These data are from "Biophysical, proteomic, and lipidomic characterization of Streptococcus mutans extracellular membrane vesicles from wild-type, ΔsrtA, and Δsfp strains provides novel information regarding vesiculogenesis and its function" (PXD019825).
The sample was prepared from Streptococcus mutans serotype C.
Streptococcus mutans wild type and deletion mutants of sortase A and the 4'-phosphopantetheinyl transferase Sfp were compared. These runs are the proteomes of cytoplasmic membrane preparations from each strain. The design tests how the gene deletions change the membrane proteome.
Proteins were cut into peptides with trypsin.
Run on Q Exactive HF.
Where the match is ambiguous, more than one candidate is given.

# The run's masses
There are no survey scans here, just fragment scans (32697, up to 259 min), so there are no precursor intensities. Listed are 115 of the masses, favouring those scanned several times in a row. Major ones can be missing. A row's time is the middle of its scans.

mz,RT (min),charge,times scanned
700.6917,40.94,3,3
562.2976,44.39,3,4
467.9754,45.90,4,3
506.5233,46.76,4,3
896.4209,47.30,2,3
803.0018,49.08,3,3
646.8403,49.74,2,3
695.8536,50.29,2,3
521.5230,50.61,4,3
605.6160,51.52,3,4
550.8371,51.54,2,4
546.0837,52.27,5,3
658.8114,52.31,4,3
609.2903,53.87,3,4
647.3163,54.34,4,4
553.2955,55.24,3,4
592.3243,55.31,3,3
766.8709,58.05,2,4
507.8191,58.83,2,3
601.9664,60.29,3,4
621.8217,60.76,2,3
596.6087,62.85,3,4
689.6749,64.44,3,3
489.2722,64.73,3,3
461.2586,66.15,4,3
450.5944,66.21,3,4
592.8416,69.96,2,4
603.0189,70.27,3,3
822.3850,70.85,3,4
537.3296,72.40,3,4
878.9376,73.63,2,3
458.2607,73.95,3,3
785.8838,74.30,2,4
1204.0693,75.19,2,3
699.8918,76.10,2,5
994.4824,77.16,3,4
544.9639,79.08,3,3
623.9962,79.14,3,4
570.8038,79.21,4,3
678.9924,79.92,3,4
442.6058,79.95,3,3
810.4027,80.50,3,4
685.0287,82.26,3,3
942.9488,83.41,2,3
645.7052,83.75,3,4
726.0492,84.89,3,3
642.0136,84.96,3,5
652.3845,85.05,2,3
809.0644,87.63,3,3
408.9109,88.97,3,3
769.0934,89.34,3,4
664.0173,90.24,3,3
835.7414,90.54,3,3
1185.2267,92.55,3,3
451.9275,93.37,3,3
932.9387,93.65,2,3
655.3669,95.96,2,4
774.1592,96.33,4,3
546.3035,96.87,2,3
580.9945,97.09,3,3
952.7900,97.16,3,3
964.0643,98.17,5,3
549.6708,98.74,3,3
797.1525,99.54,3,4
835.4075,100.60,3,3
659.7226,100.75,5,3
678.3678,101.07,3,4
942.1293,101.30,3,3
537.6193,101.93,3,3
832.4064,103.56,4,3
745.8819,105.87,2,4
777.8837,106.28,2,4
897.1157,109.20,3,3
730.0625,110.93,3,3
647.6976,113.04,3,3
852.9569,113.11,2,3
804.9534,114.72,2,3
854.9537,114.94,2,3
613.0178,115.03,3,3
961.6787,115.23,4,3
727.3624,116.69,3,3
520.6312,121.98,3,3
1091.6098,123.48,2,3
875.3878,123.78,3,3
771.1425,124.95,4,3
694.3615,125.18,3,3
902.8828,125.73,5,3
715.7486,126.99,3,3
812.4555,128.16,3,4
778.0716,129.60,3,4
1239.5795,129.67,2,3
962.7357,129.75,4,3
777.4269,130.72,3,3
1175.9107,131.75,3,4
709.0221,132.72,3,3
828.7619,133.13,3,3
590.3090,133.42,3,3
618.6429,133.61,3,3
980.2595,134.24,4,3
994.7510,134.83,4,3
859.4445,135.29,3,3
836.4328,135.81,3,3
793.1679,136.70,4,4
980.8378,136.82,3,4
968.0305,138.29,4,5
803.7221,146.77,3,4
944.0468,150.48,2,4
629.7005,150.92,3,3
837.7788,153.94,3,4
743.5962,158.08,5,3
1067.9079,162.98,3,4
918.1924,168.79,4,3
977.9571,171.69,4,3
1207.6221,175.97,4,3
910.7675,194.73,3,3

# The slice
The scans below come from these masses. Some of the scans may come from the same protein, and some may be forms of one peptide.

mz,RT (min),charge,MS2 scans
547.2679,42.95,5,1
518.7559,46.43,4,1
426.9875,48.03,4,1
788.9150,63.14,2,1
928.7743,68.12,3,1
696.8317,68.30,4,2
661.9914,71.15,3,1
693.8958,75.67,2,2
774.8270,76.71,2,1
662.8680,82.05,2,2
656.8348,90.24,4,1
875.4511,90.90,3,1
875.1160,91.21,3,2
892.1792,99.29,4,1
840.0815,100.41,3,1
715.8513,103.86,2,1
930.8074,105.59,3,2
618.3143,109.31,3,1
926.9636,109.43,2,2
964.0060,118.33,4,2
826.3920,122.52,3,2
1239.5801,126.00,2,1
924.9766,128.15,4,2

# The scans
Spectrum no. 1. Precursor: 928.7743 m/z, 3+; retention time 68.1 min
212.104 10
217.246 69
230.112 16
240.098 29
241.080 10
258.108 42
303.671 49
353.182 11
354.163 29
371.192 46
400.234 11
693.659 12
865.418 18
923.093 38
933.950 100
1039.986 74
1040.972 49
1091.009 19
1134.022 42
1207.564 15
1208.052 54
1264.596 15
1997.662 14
Labelled peaks:
400.23 → y3 +PQR
865.42 → y14^2
933.95 → y15^2 +H
1039.99 → y17^2 +PD
1134.02 → y19^2 +ST
1207.56 → y20^2 +F
258.11 → b2 +QE
371.19 → b3 +I
240.10 → b2-H2O
241.08 → b2-NH3
353.18 → b3-H2O
354.16 → b3-NH3
230.11 → a2
923.09 → precursor-NH3^3
ID: QEIFSTPDHQFEYSVSMTTRPQR (good, 90%)

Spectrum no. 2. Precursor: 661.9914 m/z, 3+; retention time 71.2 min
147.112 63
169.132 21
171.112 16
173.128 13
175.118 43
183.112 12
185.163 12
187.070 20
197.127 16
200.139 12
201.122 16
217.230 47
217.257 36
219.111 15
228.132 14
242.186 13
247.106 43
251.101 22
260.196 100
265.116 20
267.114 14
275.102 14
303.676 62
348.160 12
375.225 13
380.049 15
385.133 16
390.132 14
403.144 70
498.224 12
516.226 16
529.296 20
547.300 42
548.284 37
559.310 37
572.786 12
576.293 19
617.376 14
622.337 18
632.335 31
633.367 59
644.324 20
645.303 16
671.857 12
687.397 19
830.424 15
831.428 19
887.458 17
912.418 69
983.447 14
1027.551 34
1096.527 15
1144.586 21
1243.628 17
Labelled peaks:
175.12 → y1 +R
559.31 → y5
687.40 → y6 +K
1144.59 → y10
572.79 → y10^2
622.34 → y11^2 +V
671.86 → y12^2 +V
275.10 → b2-H2O
390.13 → b3-H2O
265.12 → a2
ID: EYDYAVVNDEVKLAAER (good, 90%)

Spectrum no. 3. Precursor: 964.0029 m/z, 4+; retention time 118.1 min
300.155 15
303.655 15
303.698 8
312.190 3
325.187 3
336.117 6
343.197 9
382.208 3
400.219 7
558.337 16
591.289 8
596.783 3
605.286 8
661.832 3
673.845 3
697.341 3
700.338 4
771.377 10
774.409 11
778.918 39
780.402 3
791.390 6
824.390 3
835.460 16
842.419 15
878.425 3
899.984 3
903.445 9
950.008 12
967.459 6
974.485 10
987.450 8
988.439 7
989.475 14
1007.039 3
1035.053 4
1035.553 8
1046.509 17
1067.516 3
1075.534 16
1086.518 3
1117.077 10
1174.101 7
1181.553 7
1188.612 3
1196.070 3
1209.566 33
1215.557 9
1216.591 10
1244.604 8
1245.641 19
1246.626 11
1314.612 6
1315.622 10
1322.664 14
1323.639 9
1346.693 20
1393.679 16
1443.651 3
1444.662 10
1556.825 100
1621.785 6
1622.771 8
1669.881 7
Labelled peaks:
558.34 → y5
774.41 → y7 +SE
903.45 → y8 +E
974.49 → y9 +A
1075.53 → y10 +T
1188.61 → y11 +L
1245.64 → y12 +G
1346.69 → y13 +T
673.85 → y13^2
1556.83 → y15 +PI
778.92 → y15^2
1669.88 → y16 +I
835.46 → y16^2
950.01 → y18^2 +TQ
1035.05 → y20^2 +GL
1174.10 → y22^2 +DY
700.34 → b6
771.38 → b7 +A
842.42 → b8 +A
989.48 → b9 +F
1046.51 → b10 +G
1209.57 → b11 +Y
605.29 → b11^2
1322.66 → b12 +L
661.83 → b12^2
1393.68 → b13 +A
697.34 → b13^2
1621.79 → b15 +LD
824.39 → b8-H2O
596.78 → b11-NH3^2
300.16 → int(ALD)
312.19 → int(PIT)
325.19 → int(LTQ-H2O)
336.12 → int(DYG)
343.20 → int(LTQ)
400.22 → int(GLTQ)
1035.55 → y20^2 13C
ID: SFVTQHAAFGYLALDYGLTQIPITGLTAESEPSAKR (firm, 99%)

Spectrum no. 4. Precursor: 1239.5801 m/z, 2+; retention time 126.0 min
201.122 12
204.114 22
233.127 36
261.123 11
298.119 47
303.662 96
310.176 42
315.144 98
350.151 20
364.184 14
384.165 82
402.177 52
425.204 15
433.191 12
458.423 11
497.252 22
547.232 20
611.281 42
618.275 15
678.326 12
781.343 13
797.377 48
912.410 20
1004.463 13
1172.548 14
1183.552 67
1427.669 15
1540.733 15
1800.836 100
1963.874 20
Labelled peaks:
310.18 → y2 +YK
425.20 → y3 +D
611.28 → y4 +W
797.38 → y6 +SV
912.41 → y7 +D
1183.55 → y10 +GTL
1540.73 → y13 +LEN[Deamidated]
1800.84 → y15 +PY
1963.87 → y16 +Y
315.14 → b2 +WQ
402.18 → b3 +S
678.33 → b5 +IY
298.12 → b2-NH3
384.17 → b3-H2O
497.25 → b4-H2O
201.12 → int(SI)
233.13 → int(YP-CO)
261.12 → int(YP)
364.18 → int(SIY)
618.28 → int(PYLEN[Deamidated])
ID: WQSIYPYLEN[Deamidated]GTLDSVWDYK (good, 95%)

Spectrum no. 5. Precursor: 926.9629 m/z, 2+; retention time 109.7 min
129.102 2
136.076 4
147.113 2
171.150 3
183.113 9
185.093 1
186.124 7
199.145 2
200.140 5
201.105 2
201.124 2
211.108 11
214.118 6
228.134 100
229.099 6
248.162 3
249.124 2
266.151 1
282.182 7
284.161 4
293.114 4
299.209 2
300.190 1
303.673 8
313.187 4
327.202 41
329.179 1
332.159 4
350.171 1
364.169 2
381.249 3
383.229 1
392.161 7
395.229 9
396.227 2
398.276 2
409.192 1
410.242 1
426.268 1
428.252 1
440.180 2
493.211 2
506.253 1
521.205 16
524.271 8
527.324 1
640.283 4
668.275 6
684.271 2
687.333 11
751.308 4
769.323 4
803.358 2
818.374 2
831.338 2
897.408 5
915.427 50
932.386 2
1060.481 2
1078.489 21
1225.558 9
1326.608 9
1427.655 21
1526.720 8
Labelled peaks:
147.11 → y1 +K
248.16 → y2 +T
395.23 → y3 +F
524.27 → y4 +E
687.33 → y5 +Y
818.37 → y6 +M
915.43 → y7 +P
1078.49 → y8 +Y
1225.56 → y9 +F
1326.61 → y10 +T
1427.66 → y11 +T
1526.72 → y12 +V
228.13 → b2 +LN
327.20 → b3 +V
426.27 → b4 +V
129.10 → y1-H2O
897.41 → y7-H2O
1060.48 → y8-H2O
211.11 → b2-NH3
200.14 → a2
299.21 → a3
398.28 → a4
171.15 → int(VV-CO)
183.11 → int(VT-H2O)
186.12 → int(NV-CO)
199.15 → int(VV)
201.11 → int(PM-CO)
201.12 → int(VT)
214.12 → int(NV)
229.10 → int(PM)
249.12 → int(TF)
282.18 → int(VVT-H2O)
293.11 → int(YE)
300.19 → int(VVT)
313.19 → int(NVV)
332.16 → int(TTF-H2O)
350.17 → int(TTF)
392.16 → int(YPM)
440.18 → int(YEF)
521.21 → int(PMYE)
668.28 → int(PMYEF)
769.32 → int(PMYEFT)
136.08 → immonium Y
ID: LNVVTTFYPMYEFTK (firm, 99%)

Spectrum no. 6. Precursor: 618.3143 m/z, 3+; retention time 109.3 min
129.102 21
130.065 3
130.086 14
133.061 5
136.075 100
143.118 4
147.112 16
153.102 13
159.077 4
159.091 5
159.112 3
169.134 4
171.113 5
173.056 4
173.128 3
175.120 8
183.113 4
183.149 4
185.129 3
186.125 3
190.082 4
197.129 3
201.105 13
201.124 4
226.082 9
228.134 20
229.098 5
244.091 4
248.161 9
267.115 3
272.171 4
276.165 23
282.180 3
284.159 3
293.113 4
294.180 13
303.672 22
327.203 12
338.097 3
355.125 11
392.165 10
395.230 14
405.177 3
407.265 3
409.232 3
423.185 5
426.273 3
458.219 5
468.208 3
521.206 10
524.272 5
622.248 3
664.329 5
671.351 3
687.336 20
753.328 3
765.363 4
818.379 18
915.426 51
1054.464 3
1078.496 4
Same neutral mass as scan 5, at another charge and at about the same time. Shared peaks include scan 5's y1, y2, y3, y4, y5, y6, y7 and y8.
Labelled peaks:
147.11 → y1 +K
248.16 → y2 +T
395.23 → y3 +F
524.27 → y4 +E
687.34 → y5 +Y
818.38 → y6 +M
915.43 → y7 +P
458.22 → y7^2
1078.50 → y8 +Y
228.13 → b2 +LN
327.20 → b3 +V
426.27 → b4 +V
129.10 → y1-H2O
130.09 → y1-NH3
173.13 → int(VT-CO)
183.11 → int(VT-H2O)
201.12 → int(VT)
293.11 → int(YE)
392.17 → int(YPM)
521.21 → int(PMYE)
136.08 → immonium Y
ID: LNVVTTFYPMYEFTK (good, 90%)

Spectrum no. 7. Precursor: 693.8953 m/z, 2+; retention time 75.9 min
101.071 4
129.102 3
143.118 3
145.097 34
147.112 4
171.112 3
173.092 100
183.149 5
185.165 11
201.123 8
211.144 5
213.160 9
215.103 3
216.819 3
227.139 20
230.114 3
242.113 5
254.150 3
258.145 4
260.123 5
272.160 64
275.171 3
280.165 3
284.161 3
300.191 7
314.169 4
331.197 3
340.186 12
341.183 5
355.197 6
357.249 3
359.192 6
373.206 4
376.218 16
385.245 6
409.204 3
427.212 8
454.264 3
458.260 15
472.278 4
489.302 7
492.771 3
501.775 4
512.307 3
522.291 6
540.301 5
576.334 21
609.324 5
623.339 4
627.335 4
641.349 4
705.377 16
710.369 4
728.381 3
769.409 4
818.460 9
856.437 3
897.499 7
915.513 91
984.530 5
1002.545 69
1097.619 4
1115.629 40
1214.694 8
Labelled peaks:
147.11 → y1 +K
275.17 → y2 +Q
376.22 → y3 +T
489.30 → y4 +L
576.33 → y5 +S
705.38 → y6 +E
818.46 → y7 +L
915.51 → y8 +P
458.26 → y8^2
1002.55 → y9 +S
501.78 → y9^2
1115.63 → y10 +L
1214.69 → y11 +V
173.09 → b2 +TA
272.16 → b3 +V
385.25 → b4 +L
472.28 → b5 +S
129.10 → y1-H2O
258.15 → y2-NH3
359.19 → y3-NH3
897.50 → y8-H2O
984.53 → y9-H2O
492.77 → y9-H2O^2
1097.62 → y10-H2O
254.15 → b3-H2O
454.26 → b5-H2O
145.10 → a2
357.25 → a4
143.12 → int(AV-CO)
171.11 → int(AV)
183.15 → int(PL-CO)
185.17 → int(VL-CO)
201.12 → int(LS)
211.14 → int(PL)
213.16 → int(VL)
230.11 → int(TQ)
300.19 → int(VLS)
340.19 → int(PLE)
540.30 → int(PLESL)
641.35 → int(PLESLT)
101.07 → immonium Q
ID: TAVLSPLESLTQK (firm, 99%)

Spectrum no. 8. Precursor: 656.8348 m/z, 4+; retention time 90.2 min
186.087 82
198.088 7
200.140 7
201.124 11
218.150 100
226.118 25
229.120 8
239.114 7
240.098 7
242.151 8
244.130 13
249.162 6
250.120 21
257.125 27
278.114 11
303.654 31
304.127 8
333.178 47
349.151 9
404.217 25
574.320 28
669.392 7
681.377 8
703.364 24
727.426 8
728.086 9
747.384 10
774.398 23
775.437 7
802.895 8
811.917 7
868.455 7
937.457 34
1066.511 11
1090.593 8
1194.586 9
Labelled peaks:
218.15 → y2 +AK
333.18 → y3 +N[Deamidated]
404.22 → y4 +A
574.32 → y6 +GL
703.36 → y7 +E
774.40 → y8 +A
937.46 → y9 +Y
1066.51 → y10 +E
1194.59 → y11 +K
747.38 → y14^2 +ALD
186.09 → b2 +NA
257.13 → b3 +A
200.14 → y2-H2O
201.12 → y2-NH3
802.90 → y15-NH3^2
239.11 → b3-H2O
240.10 → b3-NH3
229.12 → int(ID)
242.15 → int(LQ)
244.13 → int(DK)
250.12 → int(NY-CO)
278.11 → int(NY)
349.15 → int(ANY)
ID: NAANYIDKLQALDKEYAEGLAN[Deamidated]AK (firm, 99%)

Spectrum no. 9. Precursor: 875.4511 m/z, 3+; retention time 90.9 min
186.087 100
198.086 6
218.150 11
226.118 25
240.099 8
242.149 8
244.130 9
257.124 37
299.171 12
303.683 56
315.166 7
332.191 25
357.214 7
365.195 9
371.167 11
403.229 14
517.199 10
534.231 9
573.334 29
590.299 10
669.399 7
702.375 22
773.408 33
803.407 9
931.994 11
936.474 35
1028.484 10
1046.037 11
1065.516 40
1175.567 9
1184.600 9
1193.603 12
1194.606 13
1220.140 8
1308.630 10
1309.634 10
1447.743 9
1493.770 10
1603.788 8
Labelled peaks:
218.15 → y2 +AK
332.19 → y3 +N
403.23 → y4 +A
573.33 → y6 +GL
702.38 → y7 +E
773.41 → y8 +A
936.47 → y9 +Y
1065.52 → y10 +E
1193.60 → y11 +K
1308.63 → y12 +D
186.09 → b2 +NA
257.12 → b3 +A
371.17 → b4 +N
534.23 → b5 +Y
315.17 → y3-NH3
1603.79 → y15-NH3
240.10 → b3-NH3
517.20 → b5-NH3
1184.60 → b11-H2O
1194.61 → b22-H2O^2
242.15 → int(LQ)
244.13 → int(DK)
299.17 → int(LAN)
357.21 → int(IDK)
1309.63 → y12 13C
ID: NAANYIDKLQALDKEYAEGLANAK selected as M+1 (fair, 70%); NAANYIDKLQ[Deamidated]ALDKEYAEGLANAK (speculative, 15%); something unlisted (speculative, 15%)
The extra dalton could be deamidation or an isotope peak.

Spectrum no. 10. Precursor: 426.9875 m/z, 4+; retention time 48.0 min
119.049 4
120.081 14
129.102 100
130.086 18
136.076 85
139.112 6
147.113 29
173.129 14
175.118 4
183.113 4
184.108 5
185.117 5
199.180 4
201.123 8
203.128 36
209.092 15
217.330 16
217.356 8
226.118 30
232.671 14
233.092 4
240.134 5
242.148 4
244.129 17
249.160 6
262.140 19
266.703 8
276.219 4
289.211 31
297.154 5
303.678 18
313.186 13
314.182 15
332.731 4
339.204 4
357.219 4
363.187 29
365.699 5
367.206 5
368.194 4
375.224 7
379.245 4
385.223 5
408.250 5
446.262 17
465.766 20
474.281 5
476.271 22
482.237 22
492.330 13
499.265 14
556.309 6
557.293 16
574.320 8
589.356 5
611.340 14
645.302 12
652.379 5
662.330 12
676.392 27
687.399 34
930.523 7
Labelled peaks:
147.11 → y1 +K
262.14 → y2 +D
375.22 → y3 +L
446.26 → y4 +A
574.32 → y5 +Q
687.40 → y6 +L
408.25 → y7^2 +K
930.52 → y8 +D
465.77 → y8^2
314.18 → b3 +KNA
385.22 → b4 +A
499.27 → b5 +N
662.33 → b6 +Y
129.10 → y1-H2O
130.09 → y1-NH3
244.13 → y2-H2O
357.22 → y3-H2O
556.31 → y5-H2O
557.29 → y5-NH3
226.12 → b2-NH3
297.15 → b3-NH3
367.21 → b4-H2O
368.19 → b4-NH3
184.11 → b4-H2O^2
482.24 → b5-NH3
645.30 → b6-NH3
242.15 → int(LQ)
313.19 → int(LQA)
136.08 → immonium Y
ID: KNAANYIDKLQALDK (firm, 99%)

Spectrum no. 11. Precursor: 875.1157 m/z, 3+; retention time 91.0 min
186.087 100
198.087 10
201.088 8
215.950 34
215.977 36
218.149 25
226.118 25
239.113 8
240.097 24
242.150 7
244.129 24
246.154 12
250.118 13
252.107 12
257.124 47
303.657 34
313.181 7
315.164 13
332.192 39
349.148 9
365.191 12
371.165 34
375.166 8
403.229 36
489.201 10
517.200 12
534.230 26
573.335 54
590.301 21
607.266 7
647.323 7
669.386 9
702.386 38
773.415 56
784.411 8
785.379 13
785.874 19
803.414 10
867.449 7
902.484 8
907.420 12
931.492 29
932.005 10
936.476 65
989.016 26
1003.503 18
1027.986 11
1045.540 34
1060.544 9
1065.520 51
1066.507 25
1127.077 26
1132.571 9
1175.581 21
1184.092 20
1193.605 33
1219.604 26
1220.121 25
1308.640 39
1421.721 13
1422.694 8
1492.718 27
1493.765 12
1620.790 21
Compared with scan 8, this peptide measures about 0.98 Da lighter. Shared peaks include that scan's b2, b3 and y2. Moved by the same mass: scan 8's y3 to 332.19, y4 to 403.23, y6 to 573.34, y7 to 702.39, y8 to 773.42.
Labelled peaks:
218.15 → y2 +AK
332.19 → y3 +N
403.23 → y4 +A
573.34 → y6 +GL
702.39 → y7 +E
773.42 → y8 +A
936.48 → y9 +Y
1065.52 → y10 +E
1193.61 → y11 +K
1308.64 → y12 +D
1421.72 → y13 +L
867.45 → y16^2 +LQA
931.49 → y17^2 +K
989.02 → y18^2 +D
1127.08 → y20^2 +YI
186.09 → b2 +NA
257.12 → b3 +A
371.17 → b4 +N
534.23 → b5 +Y
647.32 → b6 +I
1003.50 → b9 +DKL
315.16 → y3-NH3
1175.58 → y21-NH3^2
239.11 → b3-H2O
240.10 → b3-NH3
517.20 → b5-NH3
201.09 → int(AE)
242.15 → int(LQ)
244.13 → int(DK)
349.15 → int(ANY)
ID: NAANYIDKLQALDKEYAEGLANAK (firm, 99%)

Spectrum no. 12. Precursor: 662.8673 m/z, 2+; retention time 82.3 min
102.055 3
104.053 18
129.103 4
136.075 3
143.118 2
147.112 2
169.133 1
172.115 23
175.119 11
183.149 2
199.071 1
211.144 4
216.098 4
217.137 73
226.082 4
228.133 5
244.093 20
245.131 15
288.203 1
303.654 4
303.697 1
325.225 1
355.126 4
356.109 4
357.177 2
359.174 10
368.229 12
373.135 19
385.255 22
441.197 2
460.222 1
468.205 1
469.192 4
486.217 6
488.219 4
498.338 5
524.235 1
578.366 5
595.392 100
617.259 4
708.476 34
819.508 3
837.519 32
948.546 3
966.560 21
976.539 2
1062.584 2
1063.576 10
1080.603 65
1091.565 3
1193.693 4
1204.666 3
Labelled peaks:
175.12 → y1 +R
288.20 → y2 +L
385.26 → y3 +P
498.34 → y4 +L
595.39 → y5 +P
708.48 → y6 +L
837.52 → y7 +E
966.56 → y8 +E
1080.60 → y9 +N
1193.69 → y10 +I
245.13 → b2 +MI
359.17 → b3 +N
488.22 → b4 +E
617.26 → b5 +E
368.23 → y3-NH3
578.37 → y5-NH3
819.51 → y7-H2O
948.55 → y8-H2O
1062.58 → y9-H2O
1063.58 → y9-NH3
217.14 → a2
460.22 → a4
183.15 → int(LP-CO)
211.14 → int(LP)
216.10 → int(NE-CO)
226.08 → int(NE-H2O)
228.13 → int(IN)
244.09 → int(NE)
355.13 → int(NEE-H2O)
357.18 → int(INE)
373.14 → int(NEE)
486.22 → int(INEE)
102.06 → immonium E
104.05 → immonium M
ID: MINEELPLPLR (firm, 99%)

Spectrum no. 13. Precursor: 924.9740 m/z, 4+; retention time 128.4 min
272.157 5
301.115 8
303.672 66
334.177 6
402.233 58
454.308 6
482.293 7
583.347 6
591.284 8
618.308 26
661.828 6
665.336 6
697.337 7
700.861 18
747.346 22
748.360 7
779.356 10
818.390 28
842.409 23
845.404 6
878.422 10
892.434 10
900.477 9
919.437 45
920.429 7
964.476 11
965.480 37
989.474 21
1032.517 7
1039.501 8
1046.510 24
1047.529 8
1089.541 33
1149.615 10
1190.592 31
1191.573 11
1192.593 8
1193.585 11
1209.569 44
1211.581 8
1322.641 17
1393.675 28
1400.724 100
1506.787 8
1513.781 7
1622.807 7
Relative to scan 3, this peptide measures about 156.12 Da lighter. Recurring here: that scan's b8, b9, b10, b11, b12, b12^2, b13 and b13^2. Shifted by that mass: scan 3's y7 to 618.31 (y6 here), y8 to 747.35 (y7 here), y10 to 919.44 (y9 here), y11 to 1032.52 (y10 here), y12 to 1089.54 (y11 here).
Labelled peaks:
402.23 → y4
618.31 → y6 +SE
747.35 → y7 +E
818.39 → y8 +A
919.44 → y9 +T
1032.52 → y10 +L
1089.54 → y11 +G
1190.59 → y12 +T
1400.72 → y14 +PI
700.86 → y14^2
1513.78 → y15 +I
334.18 → b3 +SFV
842.41 → b8
989.47 → b9 +F
1046.51 → b10 +G
1209.57 → b11 +Y
1322.64 → b12 +L
661.83 → b12^2
1393.68 → b13 +A
697.34 → b13^2
1506.79 → b14 +L
1622.81 → y31-H2O^2
1191.57 → b11-H2O
272.16 → int(GLT)
482.29 → int(PITGL)
583.35 → int(PITGLT)
ID: SFVTQHAAFGYLALDYGLTQIPITGLTAESEPSAK (firm, 99%)

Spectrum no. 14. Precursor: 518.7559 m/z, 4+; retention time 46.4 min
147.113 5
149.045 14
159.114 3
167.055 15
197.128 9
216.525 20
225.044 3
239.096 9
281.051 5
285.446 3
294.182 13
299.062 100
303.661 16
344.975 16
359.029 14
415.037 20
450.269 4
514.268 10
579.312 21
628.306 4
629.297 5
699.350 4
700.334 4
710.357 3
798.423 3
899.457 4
Labelled peaks:
147.11 → y1 +K
294.18 → y2 +F
514.27 → y4 +GY
628.31 → y5 +N
699.35 → y6 +A
798.42 → y7 +V
899.46 → y8 +T
450.27 → b4-H2O
579.31 → b5-H2O
710.36 → b6-H2O
629.30 → b11-NH3^2
ID: EIKPEMDSDKTVANGYFK (good, 90%)

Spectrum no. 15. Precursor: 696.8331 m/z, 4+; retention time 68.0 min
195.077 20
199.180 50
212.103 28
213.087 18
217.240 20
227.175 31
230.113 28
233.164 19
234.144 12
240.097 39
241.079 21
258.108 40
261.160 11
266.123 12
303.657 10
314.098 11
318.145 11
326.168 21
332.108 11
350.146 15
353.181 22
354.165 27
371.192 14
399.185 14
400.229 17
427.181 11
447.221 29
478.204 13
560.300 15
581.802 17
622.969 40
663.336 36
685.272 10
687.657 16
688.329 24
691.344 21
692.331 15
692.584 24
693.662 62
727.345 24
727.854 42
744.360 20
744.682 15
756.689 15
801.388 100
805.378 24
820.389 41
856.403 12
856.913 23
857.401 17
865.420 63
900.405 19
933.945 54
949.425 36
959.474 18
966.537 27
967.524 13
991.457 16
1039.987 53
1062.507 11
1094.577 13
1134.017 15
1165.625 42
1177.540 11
Same neutral mass as scan 1, in a different charge state and at about the same time. Shared peaks include scan 1's b2, b3, y3, y14^2, y15^2, y17^2 and y19^2.
Labelled peaks:
400.23 → y3 +PQR
326.17 → y8^3
581.80 → y10^2 +SV
663.34 → y11^2 +Y
727.85 → y12^2 +E
801.39 → y13^2 +F
865.42 → y14^2 +Q
933.95 → y15^2 +H
622.97 → y15^3
991.46 → y16^2 +D
1039.99 → y17^2 +P
693.66 → y17^3
727.35 → y18^3 +T
1134.02 → y19^2 +S
805.38 → y20^3 +F
258.11 → b2 +QE
371.19 → b3 +I
959.47 → y8-NH3
856.40 → y14-H2O^2
856.91 → y14-NH3^2
240.10 → b2-H2O
241.08 → b2-NH3
353.18 → b3-H2O
354.17 → b3-NH3
688.33 → b6-H2O
900.41 → b8-H2O
230.11 → a2
692.33 → precursor-H2O^4
692.58 → precursor-NH3^4
213.09 → int(PD)
233.16 → int(IF-CO)
261.16 → int(IF)
266.12 → int(HQ)
318.15 → int(VSM)
350.15 → int(PDH)
478.20 → int(PDHQ)
ID: QEIFSTPDHQFEYSVSMTTRPQR (firm, 99%)

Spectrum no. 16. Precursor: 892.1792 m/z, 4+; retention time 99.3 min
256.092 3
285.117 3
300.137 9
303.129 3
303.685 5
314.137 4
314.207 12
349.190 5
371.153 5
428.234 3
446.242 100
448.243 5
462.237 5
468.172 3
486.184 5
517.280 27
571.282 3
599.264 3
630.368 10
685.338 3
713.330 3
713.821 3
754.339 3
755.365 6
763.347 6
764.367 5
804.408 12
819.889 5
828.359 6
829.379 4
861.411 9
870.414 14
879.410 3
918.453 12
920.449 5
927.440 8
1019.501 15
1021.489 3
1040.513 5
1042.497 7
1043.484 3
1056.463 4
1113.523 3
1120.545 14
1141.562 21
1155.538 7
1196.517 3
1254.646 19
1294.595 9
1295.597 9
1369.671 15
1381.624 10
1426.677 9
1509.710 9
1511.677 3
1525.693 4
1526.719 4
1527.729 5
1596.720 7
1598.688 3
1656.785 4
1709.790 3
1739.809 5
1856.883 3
Labelled peaks:
1381.62 → y11
599.26 → y14^3 +VEW
1369.67 → b12
1709.79 → b29^2
ID: VSLTC[Carbamidomethyl]LVTNFFSEAISVEWERN[Deamidated]GELEQDYK selected as M+1 (speculative, 30%); something unlisted (fair, 70%)

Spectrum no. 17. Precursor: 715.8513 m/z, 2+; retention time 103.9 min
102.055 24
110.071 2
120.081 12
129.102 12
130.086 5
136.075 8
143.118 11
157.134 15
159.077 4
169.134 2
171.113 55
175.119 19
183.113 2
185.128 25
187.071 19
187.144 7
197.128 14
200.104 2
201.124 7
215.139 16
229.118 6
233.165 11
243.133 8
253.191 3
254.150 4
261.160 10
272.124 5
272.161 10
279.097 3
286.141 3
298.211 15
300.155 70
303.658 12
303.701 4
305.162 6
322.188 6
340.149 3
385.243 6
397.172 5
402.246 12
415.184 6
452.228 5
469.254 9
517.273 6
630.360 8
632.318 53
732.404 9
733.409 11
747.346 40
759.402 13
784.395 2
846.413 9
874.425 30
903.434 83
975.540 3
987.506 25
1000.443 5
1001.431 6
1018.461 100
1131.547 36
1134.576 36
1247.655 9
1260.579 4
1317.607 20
Labelled peaks:
175.12 → y1 +R
322.19 → y2 +F
469.25 → y3 +F
632.32 → y4 +Y
747.35 → y5 +D
846.41 → y6 +V
903.43 → y7 +G
1018.46 → y8 +D
1131.55 → y9 +I
1260.58 → y10 +E
1317.61 → y11 +G
171.11 → b2 +LG
300.16 → b3 +E
305.16 → y2-NH3
1000.44 → y8-H2O
1001.43 → y8-NH3
143.12 → a2
272.16 → a3
159.08 → int(GE-CO)
187.07 → int(GE)
201.12 → int(ID-CO)
215.14 → int(EI-CO)
229.12 → int(ID)
243.13 → int(EI)
272.12 → int(DGV)
279.10 → int(DY)
286.14 → int(IDG)
415.18 → int(GEID)
102.06 → immonium E
120.08 → immonium F
136.08 → immonium Y
ID: LGEIDGVDYFFR (firm, 99%)
Apparently also in the isolation window: AIIFIDEIDAVGR (2+, m/z 716.40): b2 185.13, b3 298.21, y4 402.25, y5 517.27, y6 630.36, y7 759.40, y8 874.43, y9 987.51, y10 1134.58, y11 1247.66

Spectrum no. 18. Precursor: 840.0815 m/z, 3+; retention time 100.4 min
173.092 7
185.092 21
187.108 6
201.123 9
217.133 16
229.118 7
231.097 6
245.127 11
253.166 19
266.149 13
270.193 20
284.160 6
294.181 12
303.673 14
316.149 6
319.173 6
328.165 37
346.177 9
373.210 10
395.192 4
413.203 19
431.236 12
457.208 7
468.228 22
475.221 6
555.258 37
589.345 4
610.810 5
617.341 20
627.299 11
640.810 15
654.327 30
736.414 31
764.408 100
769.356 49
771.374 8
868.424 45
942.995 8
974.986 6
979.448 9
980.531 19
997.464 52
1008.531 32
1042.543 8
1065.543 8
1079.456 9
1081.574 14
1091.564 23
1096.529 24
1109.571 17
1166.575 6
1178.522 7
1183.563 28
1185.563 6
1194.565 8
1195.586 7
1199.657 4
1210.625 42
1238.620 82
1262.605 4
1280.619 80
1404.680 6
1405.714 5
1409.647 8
Labelled peaks: no assignments
ID: no reliable match

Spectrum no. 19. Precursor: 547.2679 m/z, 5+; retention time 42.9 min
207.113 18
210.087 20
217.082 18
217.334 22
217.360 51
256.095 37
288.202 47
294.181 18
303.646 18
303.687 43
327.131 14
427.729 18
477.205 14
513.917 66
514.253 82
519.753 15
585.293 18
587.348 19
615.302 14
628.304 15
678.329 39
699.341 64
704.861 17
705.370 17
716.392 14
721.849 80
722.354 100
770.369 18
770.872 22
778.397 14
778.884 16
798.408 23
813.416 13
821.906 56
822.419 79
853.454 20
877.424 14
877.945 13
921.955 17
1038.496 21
Against scan 14, this peptide measures about 660.31 Da heavier. The peaks in common include scan 14's y2, y5, y6 and y7.
Labelled peaks:
294.18 → y2 +FK
628.30 → y5 +NGY
699.34 → y6 +A
798.41 → y7 +V
615.30 → y11^2
ID: TTDSAGKEIKPEMDSDKTVANGYFK (tentative, 60%); something unlisted (tentative, 40%)

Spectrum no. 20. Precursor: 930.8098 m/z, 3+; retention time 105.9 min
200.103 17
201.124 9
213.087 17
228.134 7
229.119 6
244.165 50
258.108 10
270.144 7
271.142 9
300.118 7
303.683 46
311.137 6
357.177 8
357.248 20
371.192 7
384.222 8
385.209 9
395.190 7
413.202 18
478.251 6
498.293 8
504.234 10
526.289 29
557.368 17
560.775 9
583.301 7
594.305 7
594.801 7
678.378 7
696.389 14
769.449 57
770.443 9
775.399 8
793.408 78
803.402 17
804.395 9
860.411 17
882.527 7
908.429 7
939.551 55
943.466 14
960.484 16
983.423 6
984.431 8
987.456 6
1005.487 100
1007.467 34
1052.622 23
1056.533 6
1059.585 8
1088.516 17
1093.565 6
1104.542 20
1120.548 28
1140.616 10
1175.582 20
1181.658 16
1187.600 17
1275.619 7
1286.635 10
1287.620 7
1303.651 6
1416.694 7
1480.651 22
Labelled peaks: no assignments
ID: unknown
Seems to contain ions of: ALAQAGFDSVQVVEAQAVPDPDFSTVK (3+, m/z 930.47): b4 384.22, y7 793.41, b10 960.48, y9 1005.49, b12 1187.60, y12 1303.65

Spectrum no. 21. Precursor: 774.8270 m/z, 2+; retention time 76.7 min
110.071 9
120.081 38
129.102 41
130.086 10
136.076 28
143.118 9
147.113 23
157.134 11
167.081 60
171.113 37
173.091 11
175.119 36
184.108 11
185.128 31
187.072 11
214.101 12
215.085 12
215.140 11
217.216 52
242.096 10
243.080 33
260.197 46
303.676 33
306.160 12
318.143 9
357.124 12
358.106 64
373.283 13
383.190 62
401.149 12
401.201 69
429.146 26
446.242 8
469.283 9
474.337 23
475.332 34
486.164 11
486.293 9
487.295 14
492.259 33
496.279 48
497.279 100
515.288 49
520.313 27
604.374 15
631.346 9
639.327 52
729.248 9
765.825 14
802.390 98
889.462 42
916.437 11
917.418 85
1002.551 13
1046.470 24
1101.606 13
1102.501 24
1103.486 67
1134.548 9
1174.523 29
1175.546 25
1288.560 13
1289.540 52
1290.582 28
Labelled peaks:
175.12 → y1 +R
306.16 → y2 +M
492.26 → y4 +SV
639.33 → y5 +F
802.39 → y6 +Y
917.42 → y7 +N[Deamidated]
1046.47 → y8 +E
1103.49 → y9 +G
1174.52 → y10 +A
1289.54 → y11 +D
242.10 → b2-H2O
243.08 → b2-NH3
357.12 → b3-H2O
358.11 → b3-NH3
429.15 → b4-NH3
486.16 → b5-NH3
729.25 → b7-H2O
765.83 → precursor-H2O^2
120.08 → immonium F
136.08 → immonium Y
ID: QMDAGEN[Deamidated]YFSVMR (firm, 99%)

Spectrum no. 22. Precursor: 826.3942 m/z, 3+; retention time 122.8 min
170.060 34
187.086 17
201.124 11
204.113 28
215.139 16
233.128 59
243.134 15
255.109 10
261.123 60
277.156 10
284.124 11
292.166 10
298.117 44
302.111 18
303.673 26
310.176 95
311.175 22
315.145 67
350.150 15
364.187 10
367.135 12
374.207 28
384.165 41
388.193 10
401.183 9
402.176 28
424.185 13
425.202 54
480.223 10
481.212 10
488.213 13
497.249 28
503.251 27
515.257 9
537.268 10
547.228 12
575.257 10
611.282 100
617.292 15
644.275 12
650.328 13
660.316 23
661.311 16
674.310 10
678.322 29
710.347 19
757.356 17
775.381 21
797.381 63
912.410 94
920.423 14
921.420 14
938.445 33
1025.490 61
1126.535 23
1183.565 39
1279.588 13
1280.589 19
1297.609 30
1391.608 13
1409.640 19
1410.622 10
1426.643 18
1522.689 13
Against scan 4, the neutral mass is about 0.98 Da lighter. The peaks in common include that scan's b3, b5, y2, y3, y4, y6, y7 and y10.
Labelled peaks:
310.18 → y2 +YK
425.20 → y3 +D
611.28 → y4 +W
710.35 → y5 +V
797.38 → y6 +S
912.41 → y7 +D
1025.49 → y8 +L
1126.54 → y9 +T
1183.57 → y10 +G
1297.61 → y11 +N
1426.64 → y12 +E
315.15 → b2 +WQ
402.18 → b3 +S
515.26 → b4 +I
678.32 → b5 +Y
775.38 → b6 +P
938.45 → b7 +Y
292.17 → y2-H2O
1279.59 → y11-H2O
1280.59 → y11-NH3
1522.69 → y13-NH3
298.12 → b2-NH3
384.17 → b3-H2O
497.25 → b4-H2O
660.32 → b5-H2O
757.36 → b6-H2O
920.42 → b7-H2O
921.42 → b7-NH3
650.33 → a5
201.12 → int(SI)
215.14 → int(TL)
233.13 → int(YP-CO)
243.13 → int(LE)
261.12 → int(YP)
277.16 → int(IY)
302.11 → int(WD)
364.19 → int(SIY)
374.21 → int(IYP)
401.18 → int(VWD)
424.19 → int(YPY)
488.21 → int(DSVW)
503.25 → int(PYLE)
537.27 → int(IYPY)
617.29 → int(PYLEN)
674.31 → int(PYLENG)
ID: WQSIYPYLENGTLDSVWDYK (firm, 99%)

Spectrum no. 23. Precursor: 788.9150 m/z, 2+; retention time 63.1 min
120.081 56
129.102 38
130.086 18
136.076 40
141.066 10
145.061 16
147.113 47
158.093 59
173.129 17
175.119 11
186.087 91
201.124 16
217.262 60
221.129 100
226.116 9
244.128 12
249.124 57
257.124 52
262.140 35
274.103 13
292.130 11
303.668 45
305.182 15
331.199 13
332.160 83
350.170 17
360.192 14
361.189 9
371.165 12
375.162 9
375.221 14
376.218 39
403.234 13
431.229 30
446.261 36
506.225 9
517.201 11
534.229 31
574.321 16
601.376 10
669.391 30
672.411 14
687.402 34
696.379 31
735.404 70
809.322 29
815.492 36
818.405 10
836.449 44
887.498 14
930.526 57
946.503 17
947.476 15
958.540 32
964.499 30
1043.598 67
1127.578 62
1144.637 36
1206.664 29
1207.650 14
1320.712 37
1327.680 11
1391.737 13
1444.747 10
Relative to scan 10, the neutral mass is about 128.11 Da lighter. Recurring here: that scan's y1, y2, y3, y4, y5, y6 and y8. Moved by the same mass: that scan's b4 to 257.12 (b3 here), b5 to 371.17 (b4 here), b6 to 534.23 (b5 here).
Labelled peaks:
147.11 → y1 +K
262.14 → y2 +D
375.22 → y3 +L
446.26 → y4 +A
574.32 → y5 +Q
687.40 → y6 +L
815.49 → y7 +K
930.53 → y8 +D
1043.60 → y9 +I
1206.66 → y10 +Y
1320.71 → y11 +N
1391.74 → y12 +A
696.38 → y12^2
186.09 → b2 +NA
257.12 → b3 +A
371.17 → b4 +N
534.23 → b5 +Y
129.10 → y1-H2O
130.09 → y1-NH3
244.13 → y2-H2O
669.39 → y6-H2O
517.20 → b5-NH3
158.09 → a2
506.23 → int(NYID)
136.08 → immonium Y
ID: NAANYIDKLQALDK (good, 90%)

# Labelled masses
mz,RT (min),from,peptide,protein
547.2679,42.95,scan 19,TTDSAGKEIKPEMDSDKTVANGYFK (uncertain),"Zinc ABC transporter substrate-binding protein AdcA (A0AAX1K462), if the peptide is right"
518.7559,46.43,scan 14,EIKPEMDSDKTVANGYFK,Zinc ABC transporter substrate-binding protein AdcA (A0AAX1K462)
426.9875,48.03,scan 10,KNAANYIDKLQALDK,Zinc ABC transporter substrate-binding protein AdcA (A0AAX1K462)
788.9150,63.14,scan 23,NAANYIDKLQALDK,Zinc ABC transporter substrate-binding protein AdcA (A0AAX1K462)
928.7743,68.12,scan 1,QEIFSTPDHQFEYSVSMTTRPQR,gmk
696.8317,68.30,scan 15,QEIFSTPDHQFEYSVSMTTRPQR,gmk
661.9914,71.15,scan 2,EYDYAVVNDEVKLAAER,gmk
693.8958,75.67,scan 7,TAVLSPLESLTQK,Zinc ABC transporter substrate-binding protein AdcA (A0AAX1K462)
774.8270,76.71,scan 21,QMDAGEN[Deamidated]YFSVMR,Zinc ABC transporter substrate-binding protein AdcA (A0AAX1K462)
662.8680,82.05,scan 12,MINEELPLPLR,gmk
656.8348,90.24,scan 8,NAANYIDKLQALDKEYAEGLAN[Deamidated]AK,Zinc ABC transporter substrate-binding protein AdcA (A0AAX1K462)
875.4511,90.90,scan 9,NAANYIDKLQALDKEYAEGLANAK selected as M+1 (uncertain),Zinc ABC transporter substrate-binding protein AdcA (A0AAX1K462)
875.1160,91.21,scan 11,NAANYIDKLQALDKEYAEGLANAK,Zinc ABC transporter substrate-binding protein AdcA (A0AAX1K462)
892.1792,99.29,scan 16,VSLTC[Carbamidomethyl]LVTNFFSEAISVEWERN[Deamidated]GELEQDYK selected as M+1 (only a guess),-
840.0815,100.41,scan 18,unlabelled,-
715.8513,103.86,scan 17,LGEIDGVDYFFR,gmk
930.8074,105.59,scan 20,unlabelled,-
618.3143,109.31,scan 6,LNVVTTFYPMYEFTK,Zinc ABC transporter substrate-binding protein AdcA (A0AAX1K462)
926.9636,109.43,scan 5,LNVVTTFYPMYEFTK,Zinc ABC transporter substrate-binding protein AdcA (A0AAX1K462)
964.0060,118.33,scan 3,SFVTQHAAFGYLALDYGLTQIPITGLTAESEPSAKR,Zinc ABC transporter substrate-binding protein AdcA (A0AAX1K462)
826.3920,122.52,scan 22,WQSIYPYLENGTLDSVWDYK,Zinc ABC transporter substrate-binding protein AdcA (A0AAX1K462)
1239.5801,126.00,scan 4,WQSIYPYLEN[Deamidated]GTLDSVWDYK,Zinc ABC transporter substrate-binding protein AdcA (A0AAX1K462)
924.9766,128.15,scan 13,SFVTQHAAFGYLALDYGLTQIPITGLTAESEPSAK,Zinc ABC transporter substrate-binding protein AdcA (A0AAX1K462)

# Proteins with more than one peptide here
- Scans 1, 2, 12, 15 and 17: 4 peptides of Guanylate kinase (gmk, Q8DVK6). These scans cover residues 23-57, 162-178 and 200-210 of its 210 residues.
- Scans 3, 4, 5, 6, 7, 8, 9, 10, 11, 13, 14, 21, 22 and 23: 10 peptides of Zinc ABC transporter substrate-binding protein AdcA (IGS65_001820, A0AAX1K462). These scans cover residues 36-50, 175-199, 202-237, 275-300, 316-333 and 349-368 of its 505 residues. Scan 19 may belong here too.